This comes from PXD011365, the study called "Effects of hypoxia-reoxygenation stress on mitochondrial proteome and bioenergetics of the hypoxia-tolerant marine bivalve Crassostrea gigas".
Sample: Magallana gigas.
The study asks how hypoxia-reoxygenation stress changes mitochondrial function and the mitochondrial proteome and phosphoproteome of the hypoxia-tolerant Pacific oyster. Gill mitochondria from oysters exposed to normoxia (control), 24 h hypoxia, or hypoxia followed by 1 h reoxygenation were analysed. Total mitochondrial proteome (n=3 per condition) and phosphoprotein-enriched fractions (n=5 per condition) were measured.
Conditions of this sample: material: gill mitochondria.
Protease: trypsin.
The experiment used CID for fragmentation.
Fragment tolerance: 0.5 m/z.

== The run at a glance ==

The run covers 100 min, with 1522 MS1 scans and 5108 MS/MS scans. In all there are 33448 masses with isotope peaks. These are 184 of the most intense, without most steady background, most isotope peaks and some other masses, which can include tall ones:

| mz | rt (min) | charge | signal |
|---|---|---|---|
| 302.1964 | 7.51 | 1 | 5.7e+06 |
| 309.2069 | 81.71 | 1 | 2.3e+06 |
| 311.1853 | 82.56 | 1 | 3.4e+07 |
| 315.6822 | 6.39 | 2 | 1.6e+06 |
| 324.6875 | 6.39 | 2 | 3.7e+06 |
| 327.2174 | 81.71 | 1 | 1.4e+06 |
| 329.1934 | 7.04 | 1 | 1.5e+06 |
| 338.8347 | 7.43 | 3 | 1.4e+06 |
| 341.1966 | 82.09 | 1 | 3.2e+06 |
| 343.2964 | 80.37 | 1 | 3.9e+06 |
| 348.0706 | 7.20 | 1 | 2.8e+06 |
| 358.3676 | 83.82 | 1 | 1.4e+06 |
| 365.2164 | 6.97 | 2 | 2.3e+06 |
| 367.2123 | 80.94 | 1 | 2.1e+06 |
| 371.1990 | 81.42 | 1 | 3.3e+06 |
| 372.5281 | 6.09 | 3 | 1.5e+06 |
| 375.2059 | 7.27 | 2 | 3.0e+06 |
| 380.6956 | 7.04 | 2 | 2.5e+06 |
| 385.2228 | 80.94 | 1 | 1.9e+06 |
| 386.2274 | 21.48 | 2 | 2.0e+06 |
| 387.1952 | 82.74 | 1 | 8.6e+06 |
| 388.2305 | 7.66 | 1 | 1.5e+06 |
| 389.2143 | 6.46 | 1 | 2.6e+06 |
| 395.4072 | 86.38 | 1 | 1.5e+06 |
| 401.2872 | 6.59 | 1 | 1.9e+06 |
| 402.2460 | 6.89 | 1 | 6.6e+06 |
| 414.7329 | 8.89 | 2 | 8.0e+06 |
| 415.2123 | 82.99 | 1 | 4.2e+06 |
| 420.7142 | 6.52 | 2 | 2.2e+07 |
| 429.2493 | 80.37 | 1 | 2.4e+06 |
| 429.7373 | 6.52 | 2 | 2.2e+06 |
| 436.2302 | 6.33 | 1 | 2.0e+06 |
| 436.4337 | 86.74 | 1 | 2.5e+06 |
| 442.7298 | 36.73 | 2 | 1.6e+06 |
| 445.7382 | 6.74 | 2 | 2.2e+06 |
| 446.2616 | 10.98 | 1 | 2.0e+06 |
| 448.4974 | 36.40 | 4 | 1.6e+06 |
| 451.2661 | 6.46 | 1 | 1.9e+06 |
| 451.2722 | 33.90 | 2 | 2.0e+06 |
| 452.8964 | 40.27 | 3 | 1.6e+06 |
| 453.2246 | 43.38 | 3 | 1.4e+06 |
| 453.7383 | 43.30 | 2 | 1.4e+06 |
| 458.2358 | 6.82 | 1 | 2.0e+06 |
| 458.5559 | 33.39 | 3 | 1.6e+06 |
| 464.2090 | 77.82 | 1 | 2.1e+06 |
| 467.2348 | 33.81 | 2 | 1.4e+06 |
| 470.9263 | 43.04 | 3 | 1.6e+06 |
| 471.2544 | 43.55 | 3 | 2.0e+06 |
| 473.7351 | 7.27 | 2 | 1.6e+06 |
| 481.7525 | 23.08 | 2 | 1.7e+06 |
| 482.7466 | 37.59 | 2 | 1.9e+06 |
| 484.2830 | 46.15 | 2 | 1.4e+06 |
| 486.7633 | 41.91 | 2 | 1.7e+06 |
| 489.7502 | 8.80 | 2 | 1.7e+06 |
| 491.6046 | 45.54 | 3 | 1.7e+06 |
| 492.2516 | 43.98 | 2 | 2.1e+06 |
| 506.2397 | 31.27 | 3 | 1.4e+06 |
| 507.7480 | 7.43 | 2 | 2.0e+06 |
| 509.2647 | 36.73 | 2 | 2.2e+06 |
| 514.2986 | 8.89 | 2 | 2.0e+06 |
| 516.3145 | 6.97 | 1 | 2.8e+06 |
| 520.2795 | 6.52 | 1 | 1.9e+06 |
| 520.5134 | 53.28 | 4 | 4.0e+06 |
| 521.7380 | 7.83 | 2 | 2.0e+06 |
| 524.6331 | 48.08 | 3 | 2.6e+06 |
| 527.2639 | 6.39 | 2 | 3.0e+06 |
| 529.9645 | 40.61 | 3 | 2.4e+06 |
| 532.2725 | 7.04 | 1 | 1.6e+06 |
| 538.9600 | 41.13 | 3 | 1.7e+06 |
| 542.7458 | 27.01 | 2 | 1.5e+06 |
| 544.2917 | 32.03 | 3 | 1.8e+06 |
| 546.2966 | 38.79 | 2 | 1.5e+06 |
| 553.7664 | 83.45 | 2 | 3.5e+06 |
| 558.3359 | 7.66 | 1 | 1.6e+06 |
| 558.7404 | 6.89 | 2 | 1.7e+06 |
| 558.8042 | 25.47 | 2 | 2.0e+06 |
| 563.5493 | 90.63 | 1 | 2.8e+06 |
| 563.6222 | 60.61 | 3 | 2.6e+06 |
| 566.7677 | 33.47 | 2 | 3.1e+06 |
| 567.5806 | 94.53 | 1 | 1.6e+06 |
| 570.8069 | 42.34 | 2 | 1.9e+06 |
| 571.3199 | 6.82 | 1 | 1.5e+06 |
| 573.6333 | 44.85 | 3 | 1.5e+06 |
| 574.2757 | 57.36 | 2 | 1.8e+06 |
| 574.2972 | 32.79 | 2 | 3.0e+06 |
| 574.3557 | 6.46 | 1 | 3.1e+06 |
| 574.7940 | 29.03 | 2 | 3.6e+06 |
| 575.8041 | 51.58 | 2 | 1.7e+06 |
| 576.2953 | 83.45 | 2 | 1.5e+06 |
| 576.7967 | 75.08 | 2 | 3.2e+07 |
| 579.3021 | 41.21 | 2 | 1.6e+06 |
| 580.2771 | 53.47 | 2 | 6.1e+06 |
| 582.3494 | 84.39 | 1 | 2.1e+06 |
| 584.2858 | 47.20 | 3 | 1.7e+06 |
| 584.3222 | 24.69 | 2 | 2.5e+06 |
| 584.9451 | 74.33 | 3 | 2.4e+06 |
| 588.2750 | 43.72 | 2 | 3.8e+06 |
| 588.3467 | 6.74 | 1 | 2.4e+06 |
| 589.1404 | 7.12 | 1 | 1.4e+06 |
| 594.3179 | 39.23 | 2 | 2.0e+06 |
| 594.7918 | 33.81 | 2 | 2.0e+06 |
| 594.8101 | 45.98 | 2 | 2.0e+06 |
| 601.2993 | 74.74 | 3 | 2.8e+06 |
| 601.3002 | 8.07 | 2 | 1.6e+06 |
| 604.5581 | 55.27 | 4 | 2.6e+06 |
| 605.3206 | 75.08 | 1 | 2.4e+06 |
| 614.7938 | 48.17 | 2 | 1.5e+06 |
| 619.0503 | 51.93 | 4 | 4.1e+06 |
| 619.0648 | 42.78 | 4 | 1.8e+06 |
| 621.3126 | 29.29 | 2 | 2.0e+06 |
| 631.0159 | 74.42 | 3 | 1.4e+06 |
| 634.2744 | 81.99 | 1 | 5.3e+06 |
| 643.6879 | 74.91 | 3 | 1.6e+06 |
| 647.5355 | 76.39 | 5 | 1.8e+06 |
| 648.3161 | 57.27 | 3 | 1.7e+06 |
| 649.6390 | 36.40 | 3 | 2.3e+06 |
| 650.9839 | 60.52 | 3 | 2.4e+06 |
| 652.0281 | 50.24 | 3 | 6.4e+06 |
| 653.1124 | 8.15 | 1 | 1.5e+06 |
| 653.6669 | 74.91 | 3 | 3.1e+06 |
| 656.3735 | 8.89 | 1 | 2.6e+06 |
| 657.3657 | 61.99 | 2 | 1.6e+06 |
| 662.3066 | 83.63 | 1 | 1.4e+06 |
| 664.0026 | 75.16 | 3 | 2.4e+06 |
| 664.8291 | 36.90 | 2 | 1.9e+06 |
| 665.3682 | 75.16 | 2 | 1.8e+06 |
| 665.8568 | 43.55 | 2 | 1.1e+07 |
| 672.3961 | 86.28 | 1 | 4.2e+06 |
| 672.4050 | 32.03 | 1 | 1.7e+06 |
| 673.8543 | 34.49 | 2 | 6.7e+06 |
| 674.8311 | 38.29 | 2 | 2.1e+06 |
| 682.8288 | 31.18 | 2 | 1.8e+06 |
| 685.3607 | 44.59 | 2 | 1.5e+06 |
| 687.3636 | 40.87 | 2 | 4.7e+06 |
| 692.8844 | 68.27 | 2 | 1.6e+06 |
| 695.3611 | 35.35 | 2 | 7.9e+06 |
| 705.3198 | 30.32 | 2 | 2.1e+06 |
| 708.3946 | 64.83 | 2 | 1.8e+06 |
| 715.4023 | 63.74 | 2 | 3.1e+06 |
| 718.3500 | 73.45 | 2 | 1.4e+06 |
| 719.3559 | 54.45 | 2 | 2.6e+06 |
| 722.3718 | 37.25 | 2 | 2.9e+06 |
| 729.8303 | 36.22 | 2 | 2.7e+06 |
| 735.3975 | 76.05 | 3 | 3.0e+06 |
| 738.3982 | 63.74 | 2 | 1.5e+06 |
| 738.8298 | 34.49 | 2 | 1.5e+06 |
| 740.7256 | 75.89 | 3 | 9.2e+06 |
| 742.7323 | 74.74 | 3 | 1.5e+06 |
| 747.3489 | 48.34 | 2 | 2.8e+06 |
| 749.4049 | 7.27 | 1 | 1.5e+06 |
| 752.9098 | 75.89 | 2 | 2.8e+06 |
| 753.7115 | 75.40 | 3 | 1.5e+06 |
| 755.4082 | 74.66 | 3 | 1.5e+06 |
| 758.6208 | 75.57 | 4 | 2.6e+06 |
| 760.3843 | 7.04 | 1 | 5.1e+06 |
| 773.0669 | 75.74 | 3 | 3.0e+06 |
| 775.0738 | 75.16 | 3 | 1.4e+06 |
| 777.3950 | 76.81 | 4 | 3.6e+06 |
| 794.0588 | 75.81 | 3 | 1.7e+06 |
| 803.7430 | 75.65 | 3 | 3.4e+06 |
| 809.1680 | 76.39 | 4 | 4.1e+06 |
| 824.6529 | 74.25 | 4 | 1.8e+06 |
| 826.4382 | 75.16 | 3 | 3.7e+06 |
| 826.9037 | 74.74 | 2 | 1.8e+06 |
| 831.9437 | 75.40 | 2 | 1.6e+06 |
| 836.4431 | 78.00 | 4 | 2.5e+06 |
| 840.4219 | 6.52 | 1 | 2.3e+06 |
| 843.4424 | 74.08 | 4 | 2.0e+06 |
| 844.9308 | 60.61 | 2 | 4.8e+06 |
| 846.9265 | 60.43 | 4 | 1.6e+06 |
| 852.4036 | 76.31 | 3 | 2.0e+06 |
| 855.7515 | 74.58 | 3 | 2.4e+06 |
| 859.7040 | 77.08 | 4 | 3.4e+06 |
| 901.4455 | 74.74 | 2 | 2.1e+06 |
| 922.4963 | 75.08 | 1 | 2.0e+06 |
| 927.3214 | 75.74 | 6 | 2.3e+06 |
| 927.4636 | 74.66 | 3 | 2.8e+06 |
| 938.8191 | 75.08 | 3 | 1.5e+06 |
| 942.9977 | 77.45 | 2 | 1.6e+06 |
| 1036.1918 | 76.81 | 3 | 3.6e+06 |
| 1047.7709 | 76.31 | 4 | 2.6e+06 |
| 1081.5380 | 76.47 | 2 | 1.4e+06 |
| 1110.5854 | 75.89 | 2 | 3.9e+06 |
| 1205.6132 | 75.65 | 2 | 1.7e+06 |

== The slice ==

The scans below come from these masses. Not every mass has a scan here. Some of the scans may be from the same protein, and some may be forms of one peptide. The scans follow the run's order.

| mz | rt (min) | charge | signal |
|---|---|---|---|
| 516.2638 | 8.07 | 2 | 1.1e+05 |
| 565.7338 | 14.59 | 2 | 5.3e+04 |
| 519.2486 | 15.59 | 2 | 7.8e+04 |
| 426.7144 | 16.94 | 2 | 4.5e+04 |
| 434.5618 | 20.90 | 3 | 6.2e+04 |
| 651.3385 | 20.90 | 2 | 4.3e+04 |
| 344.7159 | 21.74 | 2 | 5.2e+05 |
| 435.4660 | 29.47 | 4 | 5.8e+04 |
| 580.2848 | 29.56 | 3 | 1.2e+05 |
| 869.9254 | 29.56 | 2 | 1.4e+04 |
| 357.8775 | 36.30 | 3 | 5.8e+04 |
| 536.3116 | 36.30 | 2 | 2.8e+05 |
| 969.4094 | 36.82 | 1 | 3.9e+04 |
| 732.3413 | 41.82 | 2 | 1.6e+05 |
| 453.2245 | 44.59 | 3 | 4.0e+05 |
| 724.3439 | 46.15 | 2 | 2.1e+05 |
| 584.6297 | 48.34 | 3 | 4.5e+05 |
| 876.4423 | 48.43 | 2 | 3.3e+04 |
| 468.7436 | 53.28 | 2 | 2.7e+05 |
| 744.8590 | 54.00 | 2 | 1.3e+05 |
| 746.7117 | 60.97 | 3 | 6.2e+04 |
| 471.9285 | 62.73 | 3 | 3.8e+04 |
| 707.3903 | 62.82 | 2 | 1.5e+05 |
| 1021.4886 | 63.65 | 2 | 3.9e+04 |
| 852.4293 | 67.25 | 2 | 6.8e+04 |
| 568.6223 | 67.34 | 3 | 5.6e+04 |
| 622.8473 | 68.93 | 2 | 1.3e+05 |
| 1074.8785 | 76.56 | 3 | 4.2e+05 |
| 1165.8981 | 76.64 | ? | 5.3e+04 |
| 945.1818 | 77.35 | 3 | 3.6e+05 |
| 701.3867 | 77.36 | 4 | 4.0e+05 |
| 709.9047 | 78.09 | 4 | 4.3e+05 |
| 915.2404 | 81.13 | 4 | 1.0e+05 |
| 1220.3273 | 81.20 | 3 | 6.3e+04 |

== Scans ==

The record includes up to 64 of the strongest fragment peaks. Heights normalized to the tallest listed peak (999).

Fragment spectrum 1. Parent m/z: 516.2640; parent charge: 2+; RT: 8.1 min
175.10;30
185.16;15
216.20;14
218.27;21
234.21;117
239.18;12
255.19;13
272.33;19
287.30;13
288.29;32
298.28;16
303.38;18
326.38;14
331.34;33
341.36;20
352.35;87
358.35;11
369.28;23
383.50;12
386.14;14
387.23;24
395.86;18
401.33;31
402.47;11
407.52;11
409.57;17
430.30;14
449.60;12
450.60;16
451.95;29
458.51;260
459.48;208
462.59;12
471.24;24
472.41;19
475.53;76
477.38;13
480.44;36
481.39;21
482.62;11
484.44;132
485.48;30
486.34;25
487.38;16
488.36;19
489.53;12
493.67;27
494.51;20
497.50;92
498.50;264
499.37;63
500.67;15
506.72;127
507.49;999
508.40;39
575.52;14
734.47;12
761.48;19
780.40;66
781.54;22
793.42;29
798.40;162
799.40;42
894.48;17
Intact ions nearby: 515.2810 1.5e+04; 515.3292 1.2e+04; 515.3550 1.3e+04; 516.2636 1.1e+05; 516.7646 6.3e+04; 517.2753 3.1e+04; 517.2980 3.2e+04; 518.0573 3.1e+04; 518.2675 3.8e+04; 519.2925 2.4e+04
Proposed peptide: HTM[Oxidation]IIADSK
Confidence in the match: very high, 99%
Protein: Dolichyl-diphosphooligosaccharide--protein glycosyltransferase 48 kDa subunit (A0A8W8K5P7, Magallana gigas)
Identified fragments:
y2: 234.21
y3-H2O: 331.34
a4: 471.24
precursor-H2O++: 507.49
b7-H2O: 780.40
b7-H2O 13C: 781.54
y7: 793.42
b7: 798.40
b7 13C: 799.40

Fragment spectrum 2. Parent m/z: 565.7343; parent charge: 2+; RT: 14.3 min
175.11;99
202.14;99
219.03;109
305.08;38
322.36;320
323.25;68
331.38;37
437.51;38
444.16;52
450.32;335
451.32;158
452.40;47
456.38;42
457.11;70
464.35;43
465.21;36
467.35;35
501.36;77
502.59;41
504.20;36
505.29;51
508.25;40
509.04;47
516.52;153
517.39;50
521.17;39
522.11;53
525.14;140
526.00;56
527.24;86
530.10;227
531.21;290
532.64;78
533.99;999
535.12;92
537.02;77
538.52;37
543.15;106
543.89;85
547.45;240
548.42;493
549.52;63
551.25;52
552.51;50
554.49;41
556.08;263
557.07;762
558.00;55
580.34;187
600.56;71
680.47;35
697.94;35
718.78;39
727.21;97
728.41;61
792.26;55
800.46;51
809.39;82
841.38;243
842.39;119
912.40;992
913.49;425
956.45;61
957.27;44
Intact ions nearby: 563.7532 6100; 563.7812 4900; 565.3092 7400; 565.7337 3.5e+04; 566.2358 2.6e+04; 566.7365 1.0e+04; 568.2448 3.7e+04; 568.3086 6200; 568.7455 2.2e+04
Proposed peptide: AM[Oxidation]ANM[Oxidation]EEFR
Confidence in the match: very high, 99%
Protein: Dynein beta chain, ciliary (CGI_10005381, K1PAG1, Magallana gigas)
Identified fragments:
y1: 175.11
b2: 219.03
y2-NH3: 305.08
y2: 322.36
y8++: 530.10
b5: 551.25
precursor-H2O++: 557.07
y4: 580.34
y5: 727.21
b7-NH3: 792.26
b7: 809.39
y6: 841.38
y6 13C: 842.39
y7: 912.40
y7 13C: 913.49
b8: 956.45
b8 13C: 957.27

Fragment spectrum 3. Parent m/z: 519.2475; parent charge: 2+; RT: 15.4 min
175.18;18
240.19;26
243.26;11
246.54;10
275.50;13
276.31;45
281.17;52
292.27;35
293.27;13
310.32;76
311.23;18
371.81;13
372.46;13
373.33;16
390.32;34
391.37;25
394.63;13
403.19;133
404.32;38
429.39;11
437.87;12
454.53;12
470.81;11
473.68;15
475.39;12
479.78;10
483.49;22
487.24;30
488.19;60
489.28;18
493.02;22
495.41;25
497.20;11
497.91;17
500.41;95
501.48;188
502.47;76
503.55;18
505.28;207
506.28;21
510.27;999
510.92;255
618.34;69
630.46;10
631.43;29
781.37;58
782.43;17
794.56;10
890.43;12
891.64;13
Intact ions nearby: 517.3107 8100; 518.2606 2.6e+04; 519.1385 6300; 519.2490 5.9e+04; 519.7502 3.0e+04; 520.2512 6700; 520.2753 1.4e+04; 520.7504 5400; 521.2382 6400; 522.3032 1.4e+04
Proposed peptide: no reliable match

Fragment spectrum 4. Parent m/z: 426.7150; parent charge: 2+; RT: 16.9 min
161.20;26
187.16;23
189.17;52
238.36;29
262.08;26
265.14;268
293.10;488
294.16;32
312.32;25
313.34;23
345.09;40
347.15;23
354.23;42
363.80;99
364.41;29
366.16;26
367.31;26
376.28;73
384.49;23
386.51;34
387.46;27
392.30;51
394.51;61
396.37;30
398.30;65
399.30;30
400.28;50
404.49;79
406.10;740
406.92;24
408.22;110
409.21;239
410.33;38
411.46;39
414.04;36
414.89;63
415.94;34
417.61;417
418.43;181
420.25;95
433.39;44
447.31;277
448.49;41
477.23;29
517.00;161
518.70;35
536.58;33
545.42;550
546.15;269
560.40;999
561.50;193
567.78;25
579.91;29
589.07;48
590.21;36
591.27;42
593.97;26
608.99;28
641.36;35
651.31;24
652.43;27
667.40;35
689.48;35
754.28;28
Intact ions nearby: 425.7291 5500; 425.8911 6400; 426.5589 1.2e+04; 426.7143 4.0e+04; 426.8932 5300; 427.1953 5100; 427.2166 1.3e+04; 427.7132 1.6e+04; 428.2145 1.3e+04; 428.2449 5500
Proposed peptide: YELANSR
Confidence in the match: high, 95%
Protein: ABC transporter domain-containing protein (A0A8W8MYZ0, Magallana gigas)
Identified fragments:
a2: 265.14
b2: 293.10
y3: 376.28
b3: 406.10
b3 13C: 406.92
precursor-H2O++: 417.61
y4: 447.31
y4 13C: 448.49
b4: 477.23
y5: 560.40
y5 13C: 561.50
b5: 591.27
y6: 689.48

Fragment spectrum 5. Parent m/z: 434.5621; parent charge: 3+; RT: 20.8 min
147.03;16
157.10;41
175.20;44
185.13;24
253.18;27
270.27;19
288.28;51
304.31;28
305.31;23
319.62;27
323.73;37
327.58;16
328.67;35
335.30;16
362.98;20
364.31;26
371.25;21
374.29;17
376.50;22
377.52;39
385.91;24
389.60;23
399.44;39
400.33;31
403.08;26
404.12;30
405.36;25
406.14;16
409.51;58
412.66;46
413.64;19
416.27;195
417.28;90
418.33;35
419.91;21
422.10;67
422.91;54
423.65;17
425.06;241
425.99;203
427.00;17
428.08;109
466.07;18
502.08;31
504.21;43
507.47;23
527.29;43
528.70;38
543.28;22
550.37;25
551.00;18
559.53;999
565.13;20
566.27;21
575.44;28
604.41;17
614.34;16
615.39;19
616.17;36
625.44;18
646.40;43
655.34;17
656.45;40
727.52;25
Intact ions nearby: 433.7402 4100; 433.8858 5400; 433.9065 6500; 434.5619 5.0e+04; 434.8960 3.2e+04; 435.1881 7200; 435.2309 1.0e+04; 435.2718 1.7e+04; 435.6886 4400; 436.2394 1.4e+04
Proposed peptide: AIDRAEAAEEVK
Confidence in the match: very high, 99%
Protein: Dynein beta chain, ciliary (CGI_10005381, K1PAG1, Magallana gigas)
Identified fragments:
b2: 185.13
y6++: 323.73
y4: 504.21
b5: 527.29
y10++: 559.53
y5: 575.44
y6: 646.40
b6: 656.45
b7: 727.52

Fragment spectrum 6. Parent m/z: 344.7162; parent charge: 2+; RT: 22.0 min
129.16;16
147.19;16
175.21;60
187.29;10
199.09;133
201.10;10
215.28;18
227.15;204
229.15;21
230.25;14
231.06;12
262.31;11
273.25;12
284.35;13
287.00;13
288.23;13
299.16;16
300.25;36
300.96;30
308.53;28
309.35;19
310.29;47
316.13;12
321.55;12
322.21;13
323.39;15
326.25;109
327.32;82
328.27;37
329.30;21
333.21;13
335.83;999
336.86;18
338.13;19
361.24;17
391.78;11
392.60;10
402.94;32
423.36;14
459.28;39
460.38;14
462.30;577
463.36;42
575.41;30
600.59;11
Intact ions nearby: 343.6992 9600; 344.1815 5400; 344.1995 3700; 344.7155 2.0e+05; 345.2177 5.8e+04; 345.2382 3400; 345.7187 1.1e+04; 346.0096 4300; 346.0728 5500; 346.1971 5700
Proposed peptide: none found

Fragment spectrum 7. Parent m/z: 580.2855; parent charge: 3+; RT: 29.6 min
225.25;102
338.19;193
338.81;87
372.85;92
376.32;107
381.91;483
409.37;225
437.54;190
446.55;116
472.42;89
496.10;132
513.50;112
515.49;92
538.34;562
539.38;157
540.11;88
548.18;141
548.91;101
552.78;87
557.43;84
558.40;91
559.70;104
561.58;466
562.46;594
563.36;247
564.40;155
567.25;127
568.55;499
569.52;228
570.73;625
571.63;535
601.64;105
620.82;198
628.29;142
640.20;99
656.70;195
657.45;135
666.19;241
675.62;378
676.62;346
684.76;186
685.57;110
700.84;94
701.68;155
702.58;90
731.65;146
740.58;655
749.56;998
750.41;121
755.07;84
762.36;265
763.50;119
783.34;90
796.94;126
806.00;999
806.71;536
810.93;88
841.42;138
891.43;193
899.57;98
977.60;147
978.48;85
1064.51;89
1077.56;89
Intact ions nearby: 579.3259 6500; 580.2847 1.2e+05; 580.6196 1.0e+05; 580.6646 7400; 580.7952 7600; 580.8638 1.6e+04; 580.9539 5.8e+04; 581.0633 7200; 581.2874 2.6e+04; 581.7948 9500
Proposed peptide: KLEQYSVESHEAYR
Confidence in the match: very high, 99%
Protein: Dynein beta chain, ciliary (CGI_10005381, K1PAG1, Magallana gigas)
Identified fragments:
b2-NH3: 225.25
y2: 338.19
y6++: 381.91
y3: 409.37
y7++: 446.55
y8++: 496.10
y4: 538.34
b10++: 601.64
y10++: 620.82
b11++: 666.19
y5: 675.62
y11++: 684.76
b12++: 701.68
y12++ or b6: 749.56
y6: 762.36
y6 13C: 763.50
y13++: 806.00
y7: 891.43
b8: 977.60
b8 13C: 978.48
b9: 1064.51
y9: 1077.56

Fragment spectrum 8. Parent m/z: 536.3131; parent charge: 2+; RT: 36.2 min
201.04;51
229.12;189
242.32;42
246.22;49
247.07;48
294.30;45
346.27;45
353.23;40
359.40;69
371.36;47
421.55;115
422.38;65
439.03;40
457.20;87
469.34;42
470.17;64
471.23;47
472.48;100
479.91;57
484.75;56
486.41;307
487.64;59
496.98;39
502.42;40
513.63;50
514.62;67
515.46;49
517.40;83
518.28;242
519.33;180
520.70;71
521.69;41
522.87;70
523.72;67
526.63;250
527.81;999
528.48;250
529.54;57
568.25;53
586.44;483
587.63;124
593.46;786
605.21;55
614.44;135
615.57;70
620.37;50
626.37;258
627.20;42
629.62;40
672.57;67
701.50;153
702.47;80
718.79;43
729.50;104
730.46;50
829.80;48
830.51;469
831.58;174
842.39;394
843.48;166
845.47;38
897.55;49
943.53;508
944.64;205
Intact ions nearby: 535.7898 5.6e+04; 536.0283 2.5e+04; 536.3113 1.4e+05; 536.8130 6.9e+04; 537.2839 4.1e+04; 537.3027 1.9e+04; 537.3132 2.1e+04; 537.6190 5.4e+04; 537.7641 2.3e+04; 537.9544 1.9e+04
Proposed peptide: KLEDNLLAR
Confidence in the match: very high, 99%
Protein: Dynein beta chain, ciliary (CGI_10005381, K1PAG1, Magallana gigas)
Identified fragments:
y2-NH3: 229.12
b2: 242.32
y2: 246.22
b3-H2O: 353.23
y3: 359.40
b3: 371.36
b4-NH3: 469.34
y4 or y8++: 472.48
b4: 486.41
y5: 586.44
y5 13C: 587.63
y6: 701.50
y6 13C: 702.47
y7: 830.51
y7 13C: 831.58
b8: 897.55
y8: 943.53
y8 13C: 944.64

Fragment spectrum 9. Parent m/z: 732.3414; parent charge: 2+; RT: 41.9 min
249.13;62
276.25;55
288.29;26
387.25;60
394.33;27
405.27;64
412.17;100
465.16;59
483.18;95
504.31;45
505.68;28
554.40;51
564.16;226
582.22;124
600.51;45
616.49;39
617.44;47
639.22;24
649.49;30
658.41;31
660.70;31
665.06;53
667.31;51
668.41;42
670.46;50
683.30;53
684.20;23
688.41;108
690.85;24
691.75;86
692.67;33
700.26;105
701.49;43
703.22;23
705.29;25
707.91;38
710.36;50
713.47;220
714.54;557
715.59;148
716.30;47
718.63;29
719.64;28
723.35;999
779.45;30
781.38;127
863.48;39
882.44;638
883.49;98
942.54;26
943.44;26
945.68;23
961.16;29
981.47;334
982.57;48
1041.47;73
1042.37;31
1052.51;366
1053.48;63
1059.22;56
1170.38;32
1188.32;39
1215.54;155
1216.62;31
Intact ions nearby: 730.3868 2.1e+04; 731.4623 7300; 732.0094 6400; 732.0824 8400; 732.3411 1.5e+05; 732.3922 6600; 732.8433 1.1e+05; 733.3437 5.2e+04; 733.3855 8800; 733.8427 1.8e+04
Proposed peptide: M[Oxidation]TYAVTNYVEEK
Confidence in the match: very high, 99%
Protein: Dynein beta chain, ciliary (CGI_10005381, K1PAG1, Magallana gigas)
Identified fragments:
b2: 249.13
y2: 276.25
y3-H2O: 387.25
y3: 405.27
b3: 412.17
b4-H2O: 465.16
b4: 483.18
y4: 504.31
b5-H2O: 564.16
b5: 582.22
y5: 667.31
b6: 683.30
b6 13C: 684.20
precursor-H2O++: 723.35
y6: 781.38
y7: 882.44
y7 13C: 883.49
y8: 981.47
y8 13C: 982.57
b9-H2O: 1041.47
y9: 1052.51
y9 13C: 1053.48
y10: 1215.54
y10 13C: 1216.62

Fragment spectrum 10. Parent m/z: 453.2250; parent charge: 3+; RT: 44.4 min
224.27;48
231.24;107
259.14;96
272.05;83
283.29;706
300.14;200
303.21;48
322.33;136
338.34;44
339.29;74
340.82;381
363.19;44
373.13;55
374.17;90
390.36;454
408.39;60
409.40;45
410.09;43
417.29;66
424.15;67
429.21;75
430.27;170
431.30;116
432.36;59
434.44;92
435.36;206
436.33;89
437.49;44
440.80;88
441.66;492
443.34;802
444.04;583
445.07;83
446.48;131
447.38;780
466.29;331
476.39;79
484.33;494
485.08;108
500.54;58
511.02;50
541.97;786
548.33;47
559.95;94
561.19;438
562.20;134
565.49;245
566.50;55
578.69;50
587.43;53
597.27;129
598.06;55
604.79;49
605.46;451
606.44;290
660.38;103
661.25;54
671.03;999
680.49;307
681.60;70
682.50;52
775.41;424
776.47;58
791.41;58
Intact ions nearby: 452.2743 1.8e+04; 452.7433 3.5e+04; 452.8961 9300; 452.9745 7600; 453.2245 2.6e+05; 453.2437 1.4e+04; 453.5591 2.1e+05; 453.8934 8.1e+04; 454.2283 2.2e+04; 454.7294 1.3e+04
Proposed peptide: YQVSQADMIFR
Confidence in the match: very high, 99%
Protein: ADAM10 endopeptidase (CGI_10022029, K1QXL4, Magallana gigas)
Identified fragments:
y2: 322.33
b6++: 339.29
y3: 435.36
y7++: 440.80
precursor-H2O+++: 447.38
y8++: 484.33

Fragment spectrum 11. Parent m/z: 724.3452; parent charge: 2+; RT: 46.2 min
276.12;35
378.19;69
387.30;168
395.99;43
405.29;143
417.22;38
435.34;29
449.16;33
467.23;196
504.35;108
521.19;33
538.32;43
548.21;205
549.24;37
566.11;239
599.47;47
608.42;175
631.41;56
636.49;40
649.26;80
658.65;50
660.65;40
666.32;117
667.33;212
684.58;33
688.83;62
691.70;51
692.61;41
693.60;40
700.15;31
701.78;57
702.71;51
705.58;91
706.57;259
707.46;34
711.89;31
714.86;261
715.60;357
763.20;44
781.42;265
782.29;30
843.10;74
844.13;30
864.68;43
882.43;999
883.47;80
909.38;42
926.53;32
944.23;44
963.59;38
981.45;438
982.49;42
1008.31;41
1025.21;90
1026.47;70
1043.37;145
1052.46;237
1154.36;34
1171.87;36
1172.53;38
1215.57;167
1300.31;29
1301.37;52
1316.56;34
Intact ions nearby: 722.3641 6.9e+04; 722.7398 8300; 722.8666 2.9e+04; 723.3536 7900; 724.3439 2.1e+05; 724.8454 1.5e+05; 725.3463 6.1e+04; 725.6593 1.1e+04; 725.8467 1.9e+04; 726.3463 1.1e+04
Against scan 9, this peptide measures about 15.99 Da lighter. The peaks in common include that scan's y2, y3, y4, y6, y7, y8, y9 and y10. Moved by the same mass: scan 9's b4 to 467.23, b5 to 566.11.
Proposed peptide: MTYAVTNYVEEK
Confidence in the match: very high, 99%
Protein: Dynein beta chain, ciliary (CGI_10005381, K1PAG1, Magallana gigas)
Identified fragments:
y2: 276.12
b3-H2O: 378.19
y3: 405.29
b4-H2O: 449.16
b4: 467.23
y4: 504.35
a5: 538.32
b5-H2O: 548.21
b5: 566.11
y10++: 608.42
y5 or b6: 667.33
precursor-H2O++: 715.60
y6: 781.42
y6 13C: 782.29
y7: 882.43
y7 13C: 883.47
b8-H2O: 926.53
y8: 981.45
y8 13C: 982.49
b9-NH3: 1026.47
b9: 1043.37
y9: 1052.46
b10: 1172.53
y10: 1215.57
y11: 1316.56

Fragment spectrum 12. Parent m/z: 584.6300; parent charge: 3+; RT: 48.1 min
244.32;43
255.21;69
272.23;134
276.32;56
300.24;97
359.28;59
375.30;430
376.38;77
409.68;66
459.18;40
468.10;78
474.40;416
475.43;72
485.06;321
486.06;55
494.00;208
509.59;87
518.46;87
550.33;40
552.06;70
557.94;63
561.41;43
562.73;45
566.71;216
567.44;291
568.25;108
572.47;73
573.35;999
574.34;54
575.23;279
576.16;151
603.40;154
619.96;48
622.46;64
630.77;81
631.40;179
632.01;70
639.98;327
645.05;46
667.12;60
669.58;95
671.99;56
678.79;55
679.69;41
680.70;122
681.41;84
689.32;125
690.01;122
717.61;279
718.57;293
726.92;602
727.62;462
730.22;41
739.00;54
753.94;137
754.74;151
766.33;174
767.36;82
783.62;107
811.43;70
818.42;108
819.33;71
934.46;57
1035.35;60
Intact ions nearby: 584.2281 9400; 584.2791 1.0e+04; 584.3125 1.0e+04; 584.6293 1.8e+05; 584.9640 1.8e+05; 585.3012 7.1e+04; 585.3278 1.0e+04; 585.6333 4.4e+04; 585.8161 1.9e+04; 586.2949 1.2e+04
Proposed peptide: WIDVHDPATNEVVTR
Confidence in the match: very high, 99%
Protein: methylmalonate-semialdehyde dehydrogenase (CoA acylating) (CGI_10016140, K1R252, Magallana gigas)
Identified fragments:
a2: 272.23
y2: 276.32
b2: 300.24
y6++: 359.28
y3: 375.30
y3 13C: 376.38
y7++: 409.68
y4: 474.40
y4 13C: 475.43
y13+++ or y9-H2O++: 485.06
y9++: 494.00
b9-H2O++: 509.59
b9++: 518.46
b10++: 575.23
y5: 603.40
y11++: 619.96
b11++: 639.98
y12++: 669.58
b12++: 689.32
y6: 717.61
y13++: 726.92
b13++: 739.00
b6: 766.33
b6 13C: 767.36
y14++: 783.62
y7: 818.42
y7 13C: 819.33
b8: 934.46

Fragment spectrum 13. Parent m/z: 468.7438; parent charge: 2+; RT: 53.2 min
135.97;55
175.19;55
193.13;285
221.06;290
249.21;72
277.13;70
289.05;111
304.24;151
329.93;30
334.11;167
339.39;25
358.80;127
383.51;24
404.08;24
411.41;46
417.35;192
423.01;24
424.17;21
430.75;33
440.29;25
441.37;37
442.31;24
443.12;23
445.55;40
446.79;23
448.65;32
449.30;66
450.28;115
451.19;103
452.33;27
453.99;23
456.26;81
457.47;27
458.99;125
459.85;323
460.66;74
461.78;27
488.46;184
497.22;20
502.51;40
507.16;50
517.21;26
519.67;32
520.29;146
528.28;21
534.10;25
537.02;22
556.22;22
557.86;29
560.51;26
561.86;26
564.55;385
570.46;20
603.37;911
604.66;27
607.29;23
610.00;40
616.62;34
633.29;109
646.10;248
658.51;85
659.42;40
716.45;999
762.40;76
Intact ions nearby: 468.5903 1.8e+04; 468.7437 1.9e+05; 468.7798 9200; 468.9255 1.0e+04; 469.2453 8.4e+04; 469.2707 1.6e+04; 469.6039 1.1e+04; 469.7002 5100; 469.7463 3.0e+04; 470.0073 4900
Proposed peptide: GYLDALER
Confidence in the match: very high, 99%
Protein: Dynein beta chain, ciliary (CGI_10005381, K1PAG1, Magallana gigas)
Identified fragments:
y1: 175.19
a2: 193.13
b2: 221.06
y2: 304.24
b3: 334.11
y6++: 358.80
y3: 417.35
b4: 449.30
precursor-H2O++: 459.85
y4: 488.46
b5: 520.29
y5: 603.37
b6: 633.29
y6: 716.45
b7: 762.40

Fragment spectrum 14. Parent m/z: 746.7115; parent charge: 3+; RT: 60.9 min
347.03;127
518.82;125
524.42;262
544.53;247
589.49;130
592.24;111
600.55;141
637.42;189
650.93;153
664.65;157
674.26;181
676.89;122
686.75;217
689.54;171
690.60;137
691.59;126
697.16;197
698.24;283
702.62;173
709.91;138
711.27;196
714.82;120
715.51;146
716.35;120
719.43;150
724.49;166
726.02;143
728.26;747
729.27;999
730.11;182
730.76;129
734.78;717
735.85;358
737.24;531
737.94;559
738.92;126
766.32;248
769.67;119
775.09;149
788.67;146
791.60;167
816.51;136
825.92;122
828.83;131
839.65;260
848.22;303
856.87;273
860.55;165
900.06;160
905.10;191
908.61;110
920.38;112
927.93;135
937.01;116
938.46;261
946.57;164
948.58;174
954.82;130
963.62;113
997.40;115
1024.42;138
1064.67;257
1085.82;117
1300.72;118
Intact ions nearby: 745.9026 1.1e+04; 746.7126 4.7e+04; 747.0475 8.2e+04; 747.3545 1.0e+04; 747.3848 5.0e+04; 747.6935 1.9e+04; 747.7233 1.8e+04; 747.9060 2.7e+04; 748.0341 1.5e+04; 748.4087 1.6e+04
Proposed peptide: LINANPYGN[Deamidated]GTAIFTTNGATAR
Confidence in the match: moderate, 75%
Alternative assignments: LIN[Deamidated]ANPYGNGTAIFTTNGATAR [very low, 5%]
Positional isomers that this scan does not fully resolve.
Protein: methylmalonate-semialdehyde dehydrogenase (CoA acylating) (CGI_10016140, K1R252, Magallana gigas), if the peptide is right
Identified fragments for the first candidate:
y3: 347.03
y6: 589.49
b13++: 650.93
y14++: 698.24
b14-H2O++: 715.51
b14++: 724.49
b15++: 775.09
b16-H2O++: 816.51
y17++: 856.87
y9: 938.46
b19++: 946.57
b13: 1300.72

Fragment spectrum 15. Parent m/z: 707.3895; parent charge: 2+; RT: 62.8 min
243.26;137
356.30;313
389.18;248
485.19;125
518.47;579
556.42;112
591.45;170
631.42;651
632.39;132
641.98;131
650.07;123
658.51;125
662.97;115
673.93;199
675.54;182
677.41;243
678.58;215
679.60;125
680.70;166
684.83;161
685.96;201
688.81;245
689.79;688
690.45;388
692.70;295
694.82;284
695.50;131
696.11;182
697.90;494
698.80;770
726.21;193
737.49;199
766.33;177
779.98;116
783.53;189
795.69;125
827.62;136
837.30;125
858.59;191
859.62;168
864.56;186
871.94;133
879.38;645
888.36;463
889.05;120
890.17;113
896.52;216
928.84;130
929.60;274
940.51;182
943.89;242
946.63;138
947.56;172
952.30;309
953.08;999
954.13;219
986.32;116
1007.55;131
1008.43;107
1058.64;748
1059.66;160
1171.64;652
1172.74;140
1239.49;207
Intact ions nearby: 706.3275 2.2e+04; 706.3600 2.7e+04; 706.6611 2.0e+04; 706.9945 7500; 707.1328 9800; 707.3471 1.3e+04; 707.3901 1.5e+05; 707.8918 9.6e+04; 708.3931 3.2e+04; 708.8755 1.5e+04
Proposed peptide: NQIEANILETIR
Confidence in the match: very high, 99%
Protein: Vacuolar protein sorting-associated protein 13C (CGI_10026852, K1QCU7, Magallana gigas)
Identified fragments:
b2: 243.26
b3: 356.30
y3: 389.18
b4: 485.19
y4: 518.47
b5: 556.42
y5: 631.42
y5 13C: 632.39
precursor-H2O++: 698.80
b7-NH3: 766.33
b7: 783.53
y7: 858.59
b8: 896.52
y8: 929.60
b9-H2O: 1007.55
b9-H2O 13C: 1008.43
y9: 1058.64
y9 13C: 1059.66
y10: 1171.64
y10 13C: 1172.74

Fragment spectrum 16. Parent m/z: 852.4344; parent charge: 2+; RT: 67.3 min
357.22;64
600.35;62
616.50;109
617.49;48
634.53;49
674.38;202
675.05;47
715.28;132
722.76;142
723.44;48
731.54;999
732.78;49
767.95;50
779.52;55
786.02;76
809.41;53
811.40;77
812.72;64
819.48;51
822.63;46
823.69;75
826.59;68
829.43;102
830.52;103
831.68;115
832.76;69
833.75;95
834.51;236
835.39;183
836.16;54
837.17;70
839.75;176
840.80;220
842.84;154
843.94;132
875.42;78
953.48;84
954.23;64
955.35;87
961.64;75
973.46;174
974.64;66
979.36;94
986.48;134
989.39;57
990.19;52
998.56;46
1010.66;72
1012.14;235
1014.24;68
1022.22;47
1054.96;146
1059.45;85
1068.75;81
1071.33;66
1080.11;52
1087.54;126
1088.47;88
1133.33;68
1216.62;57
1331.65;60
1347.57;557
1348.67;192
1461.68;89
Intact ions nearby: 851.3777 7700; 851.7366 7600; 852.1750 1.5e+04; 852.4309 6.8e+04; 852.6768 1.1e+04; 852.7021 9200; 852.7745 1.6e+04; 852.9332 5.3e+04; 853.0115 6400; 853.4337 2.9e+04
Proposed peptide: IENPYNEEVQDLLK
Confidence in the match: high, 90%
Protein: Laminin subunit beta-1 (A0A8W8MMB2, Magallana gigas)
Identified fragments:
b3: 357.22
b5-NH3: 600.35
y5: 616.50
y5 13C: 617.49
y11++: 674.38
y6: 715.28
y12++ or b6: 731.54
y8: 973.46
y8 13C: 974.64
b8: 989.39
b9-NH3: 1071.33
y9: 1087.54
b10: 1216.62
b11: 1331.65
y11: 1347.57
y11 13C: 1348.67
y12: 1461.68

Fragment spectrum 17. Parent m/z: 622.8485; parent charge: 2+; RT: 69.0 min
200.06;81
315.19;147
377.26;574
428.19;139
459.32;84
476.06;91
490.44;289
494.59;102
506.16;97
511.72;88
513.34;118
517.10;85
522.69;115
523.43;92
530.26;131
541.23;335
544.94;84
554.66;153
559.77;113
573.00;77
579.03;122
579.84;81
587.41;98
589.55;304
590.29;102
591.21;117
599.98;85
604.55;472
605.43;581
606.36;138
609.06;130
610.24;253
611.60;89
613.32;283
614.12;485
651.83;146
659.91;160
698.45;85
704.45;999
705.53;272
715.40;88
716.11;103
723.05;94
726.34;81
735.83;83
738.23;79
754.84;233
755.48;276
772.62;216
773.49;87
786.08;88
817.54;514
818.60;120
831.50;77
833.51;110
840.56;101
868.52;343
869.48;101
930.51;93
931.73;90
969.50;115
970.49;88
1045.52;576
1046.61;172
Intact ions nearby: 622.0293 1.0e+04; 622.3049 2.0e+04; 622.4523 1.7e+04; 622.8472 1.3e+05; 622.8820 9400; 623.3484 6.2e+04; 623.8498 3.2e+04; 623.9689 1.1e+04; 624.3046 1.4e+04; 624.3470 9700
Proposed peptide: AQDLIDVLTTR
Confidence in the match: very high, 99%
Protein: Myosin-VIIa (A0A8W8J1D5, Magallana gigas)
Identified fragments:
b2: 200.06
b3: 315.19
y3: 377.26
b4: 428.19
y4: 490.44
y9++ or b5-H2O: 523.43
b5: 541.23
y10++: 587.41
y5: 589.55
precursor-H2O++: 614.12
y6: 704.45
y6 13C: 705.53
b7-NH3: 738.23
b7: 755.48
y7: 817.54
y7 13C: 818.60
a8: 840.56
b8: 868.52
b8 13C: 869.48
y8: 930.51
b9: 969.50
b9 13C: 970.49
y9: 1045.52
y9 13C: 1046.61

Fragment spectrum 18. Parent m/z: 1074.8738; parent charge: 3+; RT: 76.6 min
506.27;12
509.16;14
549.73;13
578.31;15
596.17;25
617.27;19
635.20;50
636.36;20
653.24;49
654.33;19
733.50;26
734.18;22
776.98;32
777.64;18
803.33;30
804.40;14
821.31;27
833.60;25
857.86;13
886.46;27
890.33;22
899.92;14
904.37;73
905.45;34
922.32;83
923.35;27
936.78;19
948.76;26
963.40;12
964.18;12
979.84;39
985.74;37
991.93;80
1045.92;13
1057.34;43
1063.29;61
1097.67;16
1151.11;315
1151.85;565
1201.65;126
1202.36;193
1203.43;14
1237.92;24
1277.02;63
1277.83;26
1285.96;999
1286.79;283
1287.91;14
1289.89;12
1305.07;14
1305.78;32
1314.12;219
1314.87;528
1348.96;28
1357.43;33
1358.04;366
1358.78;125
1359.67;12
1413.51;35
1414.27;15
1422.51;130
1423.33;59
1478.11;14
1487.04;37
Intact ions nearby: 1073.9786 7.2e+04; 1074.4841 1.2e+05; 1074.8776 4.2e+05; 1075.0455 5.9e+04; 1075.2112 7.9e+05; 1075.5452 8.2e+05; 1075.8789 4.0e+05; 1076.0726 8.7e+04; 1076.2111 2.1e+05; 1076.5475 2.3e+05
Proposed peptide: SYEESGPATPMFFILSPGVDPLKDVEALGR
Confidence in the match: high, 90%
Protein: Dynein beta chain, ciliary (CGI_10005381, K1PAG1, Magallana gigas)
Identified fragments:
b5: 596.17
b6-H2O: 635.20
b6-H2O 13C: 636.36
b6: 653.24
b6 13C: 654.33
y14++: 733.50
y15++: 776.98
b8-H2O: 803.33
b8-H2O 13C: 804.40
b8: 821.31
y16++: 833.60
y17++: 890.33
b9-H2O: 904.37
b9-H2O 13C: 905.45
b9: 922.32
b9 13C: 923.35
y28+++: 991.93
y21++: 1151.11
y22++: 1201.65
y24++: 1285.96
y25++: 1314.12
y26++: 1358.04
y27++: 1422.51

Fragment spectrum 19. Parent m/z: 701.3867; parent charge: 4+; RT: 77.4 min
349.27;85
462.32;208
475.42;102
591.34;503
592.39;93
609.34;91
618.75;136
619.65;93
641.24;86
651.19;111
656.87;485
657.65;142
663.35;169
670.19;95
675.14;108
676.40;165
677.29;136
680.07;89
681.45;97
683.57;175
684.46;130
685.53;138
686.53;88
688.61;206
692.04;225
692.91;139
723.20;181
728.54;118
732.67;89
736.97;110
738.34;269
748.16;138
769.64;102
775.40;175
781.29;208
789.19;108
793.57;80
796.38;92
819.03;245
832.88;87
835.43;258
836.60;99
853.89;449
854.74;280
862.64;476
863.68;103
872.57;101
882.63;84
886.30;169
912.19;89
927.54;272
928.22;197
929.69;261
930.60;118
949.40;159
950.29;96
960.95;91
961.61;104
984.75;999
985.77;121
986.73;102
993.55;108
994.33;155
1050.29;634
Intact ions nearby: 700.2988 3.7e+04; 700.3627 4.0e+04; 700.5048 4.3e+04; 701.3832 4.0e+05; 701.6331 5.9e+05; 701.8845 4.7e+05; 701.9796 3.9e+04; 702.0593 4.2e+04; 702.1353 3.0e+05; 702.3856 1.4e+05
Proposed peptide: IKGILDEIVEKLPEEFNMIEIMAK
Confidence in the match: high, 90%
Protein: Dynein beta chain, ciliary (CGI_10005381, K1PAG1, Magallana gigas)
Identified fragments:
y3: 349.27
y4: 462.32
y5: 591.34
y5 13C: 592.39
b17+++: 656.87
b12++: 676.40
y7: 835.43
y7 13C: 836.60
b15++: 853.89
b22+++: 862.64
b8: 882.63
b16++: 927.54
y8: 949.40
y8 13C: 950.29
y16++: 960.95
b17++: 984.75
b18++: 1050.29

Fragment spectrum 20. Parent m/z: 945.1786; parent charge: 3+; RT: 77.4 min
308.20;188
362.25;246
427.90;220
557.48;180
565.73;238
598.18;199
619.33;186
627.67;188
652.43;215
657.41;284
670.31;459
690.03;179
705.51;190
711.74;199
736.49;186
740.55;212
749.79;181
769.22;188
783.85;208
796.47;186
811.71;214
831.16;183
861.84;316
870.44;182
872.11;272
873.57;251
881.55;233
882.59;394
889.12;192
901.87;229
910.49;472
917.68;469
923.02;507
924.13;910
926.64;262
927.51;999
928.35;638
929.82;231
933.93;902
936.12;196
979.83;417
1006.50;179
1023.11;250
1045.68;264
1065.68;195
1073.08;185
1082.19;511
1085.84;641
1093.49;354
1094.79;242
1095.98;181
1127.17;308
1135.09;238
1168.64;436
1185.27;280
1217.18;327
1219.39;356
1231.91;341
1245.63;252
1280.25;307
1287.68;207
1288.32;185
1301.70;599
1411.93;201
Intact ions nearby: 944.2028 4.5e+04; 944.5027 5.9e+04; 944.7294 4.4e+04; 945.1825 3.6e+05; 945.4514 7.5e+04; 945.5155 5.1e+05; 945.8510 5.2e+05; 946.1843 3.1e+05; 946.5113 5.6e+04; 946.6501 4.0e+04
Proposed peptide: ALASGDVVLLENIEESVDPVLDPLIGR
Confidence in the match: high, 90%
Protein: Dynein beta chain, ciliary (CGI_10005381, K1PAG1, Magallana gigas)
Identified fragments:
y6-H2O: 652.43
y6: 670.31
y13++: 705.51
b17++: 870.44
y8: 882.59
y9: 979.83
y10: 1094.79
y10 13C: 1095.98
b25++: 1301.70

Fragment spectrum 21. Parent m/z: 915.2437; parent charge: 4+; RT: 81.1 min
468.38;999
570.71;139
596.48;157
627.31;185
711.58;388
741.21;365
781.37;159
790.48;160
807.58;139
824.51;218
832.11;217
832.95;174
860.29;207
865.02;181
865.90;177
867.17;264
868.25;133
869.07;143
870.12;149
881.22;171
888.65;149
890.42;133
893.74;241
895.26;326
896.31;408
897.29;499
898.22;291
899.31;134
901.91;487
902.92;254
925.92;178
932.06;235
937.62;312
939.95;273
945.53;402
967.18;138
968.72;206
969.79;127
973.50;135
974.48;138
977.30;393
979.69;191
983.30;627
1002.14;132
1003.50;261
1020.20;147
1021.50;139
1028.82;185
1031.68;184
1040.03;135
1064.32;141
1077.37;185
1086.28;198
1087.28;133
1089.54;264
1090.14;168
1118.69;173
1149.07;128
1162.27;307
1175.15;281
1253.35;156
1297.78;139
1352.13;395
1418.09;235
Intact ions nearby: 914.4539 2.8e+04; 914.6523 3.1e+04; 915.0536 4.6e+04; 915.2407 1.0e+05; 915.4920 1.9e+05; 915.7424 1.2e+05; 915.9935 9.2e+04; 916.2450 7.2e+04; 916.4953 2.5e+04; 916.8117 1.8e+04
Proposed peptide: NPSDLTALNDVLQVVDNTLNVLADSVLLDQPPVR
Confidence in the match: high, 90%
Protein: Dynein heavy chain, cytoplasmic (CGI_10004652, K1QHK9, Magallana gigas)
Identified fragments:
y4: 468.38
y5: 596.48
y6: 711.58
y7: 824.51
b17-H2O++: 896.31
y17++: 925.92
y8: 937.62
y19++: 1040.03
y20++: 1089.54
b21++: 1118.69
b22++: 1175.15
b26-H2O++: 1352.13
b27++: 1418.09

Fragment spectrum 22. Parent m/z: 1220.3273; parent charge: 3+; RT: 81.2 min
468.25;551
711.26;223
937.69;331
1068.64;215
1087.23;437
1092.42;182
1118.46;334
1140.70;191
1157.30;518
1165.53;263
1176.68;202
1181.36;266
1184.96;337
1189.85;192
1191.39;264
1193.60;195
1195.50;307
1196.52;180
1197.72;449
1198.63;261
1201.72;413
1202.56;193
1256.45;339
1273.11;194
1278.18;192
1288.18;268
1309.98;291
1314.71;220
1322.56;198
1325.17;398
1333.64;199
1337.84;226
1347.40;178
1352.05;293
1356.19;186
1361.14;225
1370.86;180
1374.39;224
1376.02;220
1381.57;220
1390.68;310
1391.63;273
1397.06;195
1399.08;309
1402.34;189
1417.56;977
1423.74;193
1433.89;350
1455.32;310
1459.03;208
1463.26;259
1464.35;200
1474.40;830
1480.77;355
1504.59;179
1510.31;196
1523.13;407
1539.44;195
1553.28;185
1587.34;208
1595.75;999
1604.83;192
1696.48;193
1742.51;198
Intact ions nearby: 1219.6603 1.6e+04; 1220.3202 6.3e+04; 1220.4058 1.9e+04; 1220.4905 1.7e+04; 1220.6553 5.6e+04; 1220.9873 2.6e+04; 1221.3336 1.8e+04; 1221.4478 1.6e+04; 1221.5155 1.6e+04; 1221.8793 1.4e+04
Proposed peptide: NPSDLTALNDVLQVVDNTLNVLADSVLLDQPPVR at M+1
Confidence in the match: low, 60%
Protein: Dynein heavy chain, cytoplasmic (CGI_10004652, K1QHK9, Magallana gigas), if the peptide is right
Identified fragments:
y4: 468.25
y6: 711.26
y8: 937.69
b21++: 1118.46
b11: 1140.70
b23-H2O++: 1201.72
b26++: 1361.14
b13: 1381.57
b27++: 1417.56
y26++: 1423.74
b28++: 1474.40
b14 or y27++: 1480.77
b29-H2O++: 1523.13
b30++: 1595.75
b33++: 1742.51

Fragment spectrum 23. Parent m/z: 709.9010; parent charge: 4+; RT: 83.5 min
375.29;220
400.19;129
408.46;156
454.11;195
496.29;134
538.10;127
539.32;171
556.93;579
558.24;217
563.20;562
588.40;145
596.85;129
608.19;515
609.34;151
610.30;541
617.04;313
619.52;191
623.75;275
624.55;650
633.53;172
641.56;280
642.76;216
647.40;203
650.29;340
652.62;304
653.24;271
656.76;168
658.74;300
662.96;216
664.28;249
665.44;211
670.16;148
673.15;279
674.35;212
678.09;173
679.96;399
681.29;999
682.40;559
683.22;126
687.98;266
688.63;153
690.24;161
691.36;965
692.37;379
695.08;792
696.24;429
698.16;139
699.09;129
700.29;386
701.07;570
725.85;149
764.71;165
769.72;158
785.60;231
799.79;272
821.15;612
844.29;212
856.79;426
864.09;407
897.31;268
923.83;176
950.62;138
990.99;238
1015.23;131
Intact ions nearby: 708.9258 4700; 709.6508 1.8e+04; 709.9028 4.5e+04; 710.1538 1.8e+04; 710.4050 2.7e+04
Proposed peptide: VVAVIGAVVDVQFDDALPQILN[Deamidated]ALEVK
Confidence in the match: moderate, 65%
Alternative assignments: VVAVIGAVVDVQFDDALPQ[Deamidated]ILNALEVK [very low, 10%]
Positional isomers that this scan does not fully resolve.
Protein: ATP synthase subunit beta (A0A8W8M9U1, Magallana gigas), if the peptide is right
Identified fragments for the first candidate:
y3: 375.29
b6: 539.32
b7: 610.30
b15++: 764.71
y15++: 844.29
b17++: 856.79
y18++: 1015.23

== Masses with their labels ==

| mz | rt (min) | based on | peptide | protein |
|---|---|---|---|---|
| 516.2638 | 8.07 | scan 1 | HTM[Oxidation]IIADSK | Dolichyl-diphosphooligosaccharide--protein glycosyltransferase 48 kDa subunit (A0A8W8K5P7) |
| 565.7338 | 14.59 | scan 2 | AM[Oxidation]ANM[Oxidation]EEFR | Dynein beta chain, ciliary (K1PAG1) |
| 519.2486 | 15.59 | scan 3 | no label | - |
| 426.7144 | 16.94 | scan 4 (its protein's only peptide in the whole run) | YELANSR | ABC transporter domain-containing protein (A0A8W8MYZ0) (rests on one peptide) |
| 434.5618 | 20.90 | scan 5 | AIDRAEAAEEVK | Dynein beta chain, ciliary (K1PAG1) |
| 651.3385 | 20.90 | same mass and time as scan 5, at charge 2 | AIDRAEAAEEVK | Dynein beta chain, ciliary (K1PAG1) |
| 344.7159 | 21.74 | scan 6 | no label | - |
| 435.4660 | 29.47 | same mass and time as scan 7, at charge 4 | KLEQYSVESHEAYR | Dynein beta chain, ciliary (K1PAG1) |
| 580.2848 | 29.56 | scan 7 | KLEQYSVESHEAYR | Dynein beta chain, ciliary (K1PAG1) |
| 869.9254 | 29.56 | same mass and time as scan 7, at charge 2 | KLEQYSVESHEAYR | Dynein beta chain, ciliary (K1PAG1) |
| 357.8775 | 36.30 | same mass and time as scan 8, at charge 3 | KLEDNLLAR | Dynein beta chain, ciliary (K1PAG1) |
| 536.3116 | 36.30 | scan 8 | KLEDNLLAR | Dynein beta chain, ciliary (K1PAG1) |
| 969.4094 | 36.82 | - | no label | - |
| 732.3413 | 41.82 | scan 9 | M[Oxidation]TYAVTNYVEEK | Dynein beta chain, ciliary (K1PAG1) |
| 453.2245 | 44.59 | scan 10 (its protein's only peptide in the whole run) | YQVSQADMIFR | ADAM10 endopeptidase (K1QXL4) (rests on one peptide) |
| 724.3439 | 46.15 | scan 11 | MTYAVTNYVEEK | Dynein beta chain, ciliary (K1PAG1) |
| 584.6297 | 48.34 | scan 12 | WIDVHDPATNEVVTR | methylmalonate-semialdehyde dehydrogenase (CoA acylating) (K1R252) |
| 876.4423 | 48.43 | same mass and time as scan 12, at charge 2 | WIDVHDPATNEVVTR | methylmalonate-semialdehyde dehydrogenase (CoA acylating) (K1R252) |
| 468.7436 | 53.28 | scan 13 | GYLDALER | Dynein beta chain, ciliary (K1PAG1) |
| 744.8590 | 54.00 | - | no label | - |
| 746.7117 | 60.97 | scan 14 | LINANPYGN[Deamidated]GTAIFTTNGATAR (uncertain) | methylmalonate-semialdehyde dehydrogenase (CoA acylating) (K1R252), if the peptide is right |
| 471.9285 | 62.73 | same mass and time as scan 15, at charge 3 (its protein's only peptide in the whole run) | NQIEANILETIR | Vacuolar protein sorting-associated protein 13C (K1QCU7) (rests on one peptide) |
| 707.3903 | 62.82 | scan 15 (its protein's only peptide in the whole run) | NQIEANILETIR | Vacuolar protein sorting-associated protein 13C (K1QCU7) (rests on one peptide) |
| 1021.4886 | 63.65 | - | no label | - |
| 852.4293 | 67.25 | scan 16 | IENPYNEEVQDLLK | Laminin subunit beta-1 (A0A8W8MMB2) |
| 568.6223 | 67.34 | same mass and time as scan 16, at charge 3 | IENPYNEEVQDLLK | Laminin subunit beta-1 (A0A8W8MMB2) |
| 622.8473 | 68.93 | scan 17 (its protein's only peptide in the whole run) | AQDLIDVLTTR | Myosin-VIIa (A0A8W8J1D5) (rests on one peptide) |
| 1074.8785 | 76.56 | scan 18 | SYEESGPATPMFFILSPGVDPLKDVEALGR | Dynein beta chain, ciliary (K1PAG1) |
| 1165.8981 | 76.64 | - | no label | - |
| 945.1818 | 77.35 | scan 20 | ALASGDVVLLENIEESVDPVLDPLIGR | Dynein beta chain, ciliary (K1PAG1) |
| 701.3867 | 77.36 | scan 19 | IKGILDEIVEKLPEEFNMIEIMAK | Dynein beta chain, ciliary (K1PAG1) |
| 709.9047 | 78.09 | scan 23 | VVAVIGAVVDVQFDDALPQILN[Deamidated]ALEVK (uncertain) | ATP synthase subunit beta (A0A8W8M9U1), if the peptide is right |
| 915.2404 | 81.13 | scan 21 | NPSDLTALNDVLQVVDNTLNVLADSVLLDQPPVR | Dynein heavy chain, cytoplasmic (K1QHK9) |
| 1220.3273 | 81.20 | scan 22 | NPSDLTALNDVLQVVDNTLNVLADSVLLDQPPVR at M+1 (uncertain) | Dynein heavy chain, cytoplasmic (K1QHK9), if the peptide is right |

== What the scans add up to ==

- Scans 2, 5, 7, 8, 9, 11, 13, 18, 19 and 20: 9 peptides of Dynein beta chain, ciliary (CGI_10005381, K1PAG1, Magallana gigas). These scans cover residues 3469-3503, 3594-3602, 3689-3700, 3779-3787, 3838-3849, 3865-3894, 3950-3963 and 4197-4220 of its 4464 residues.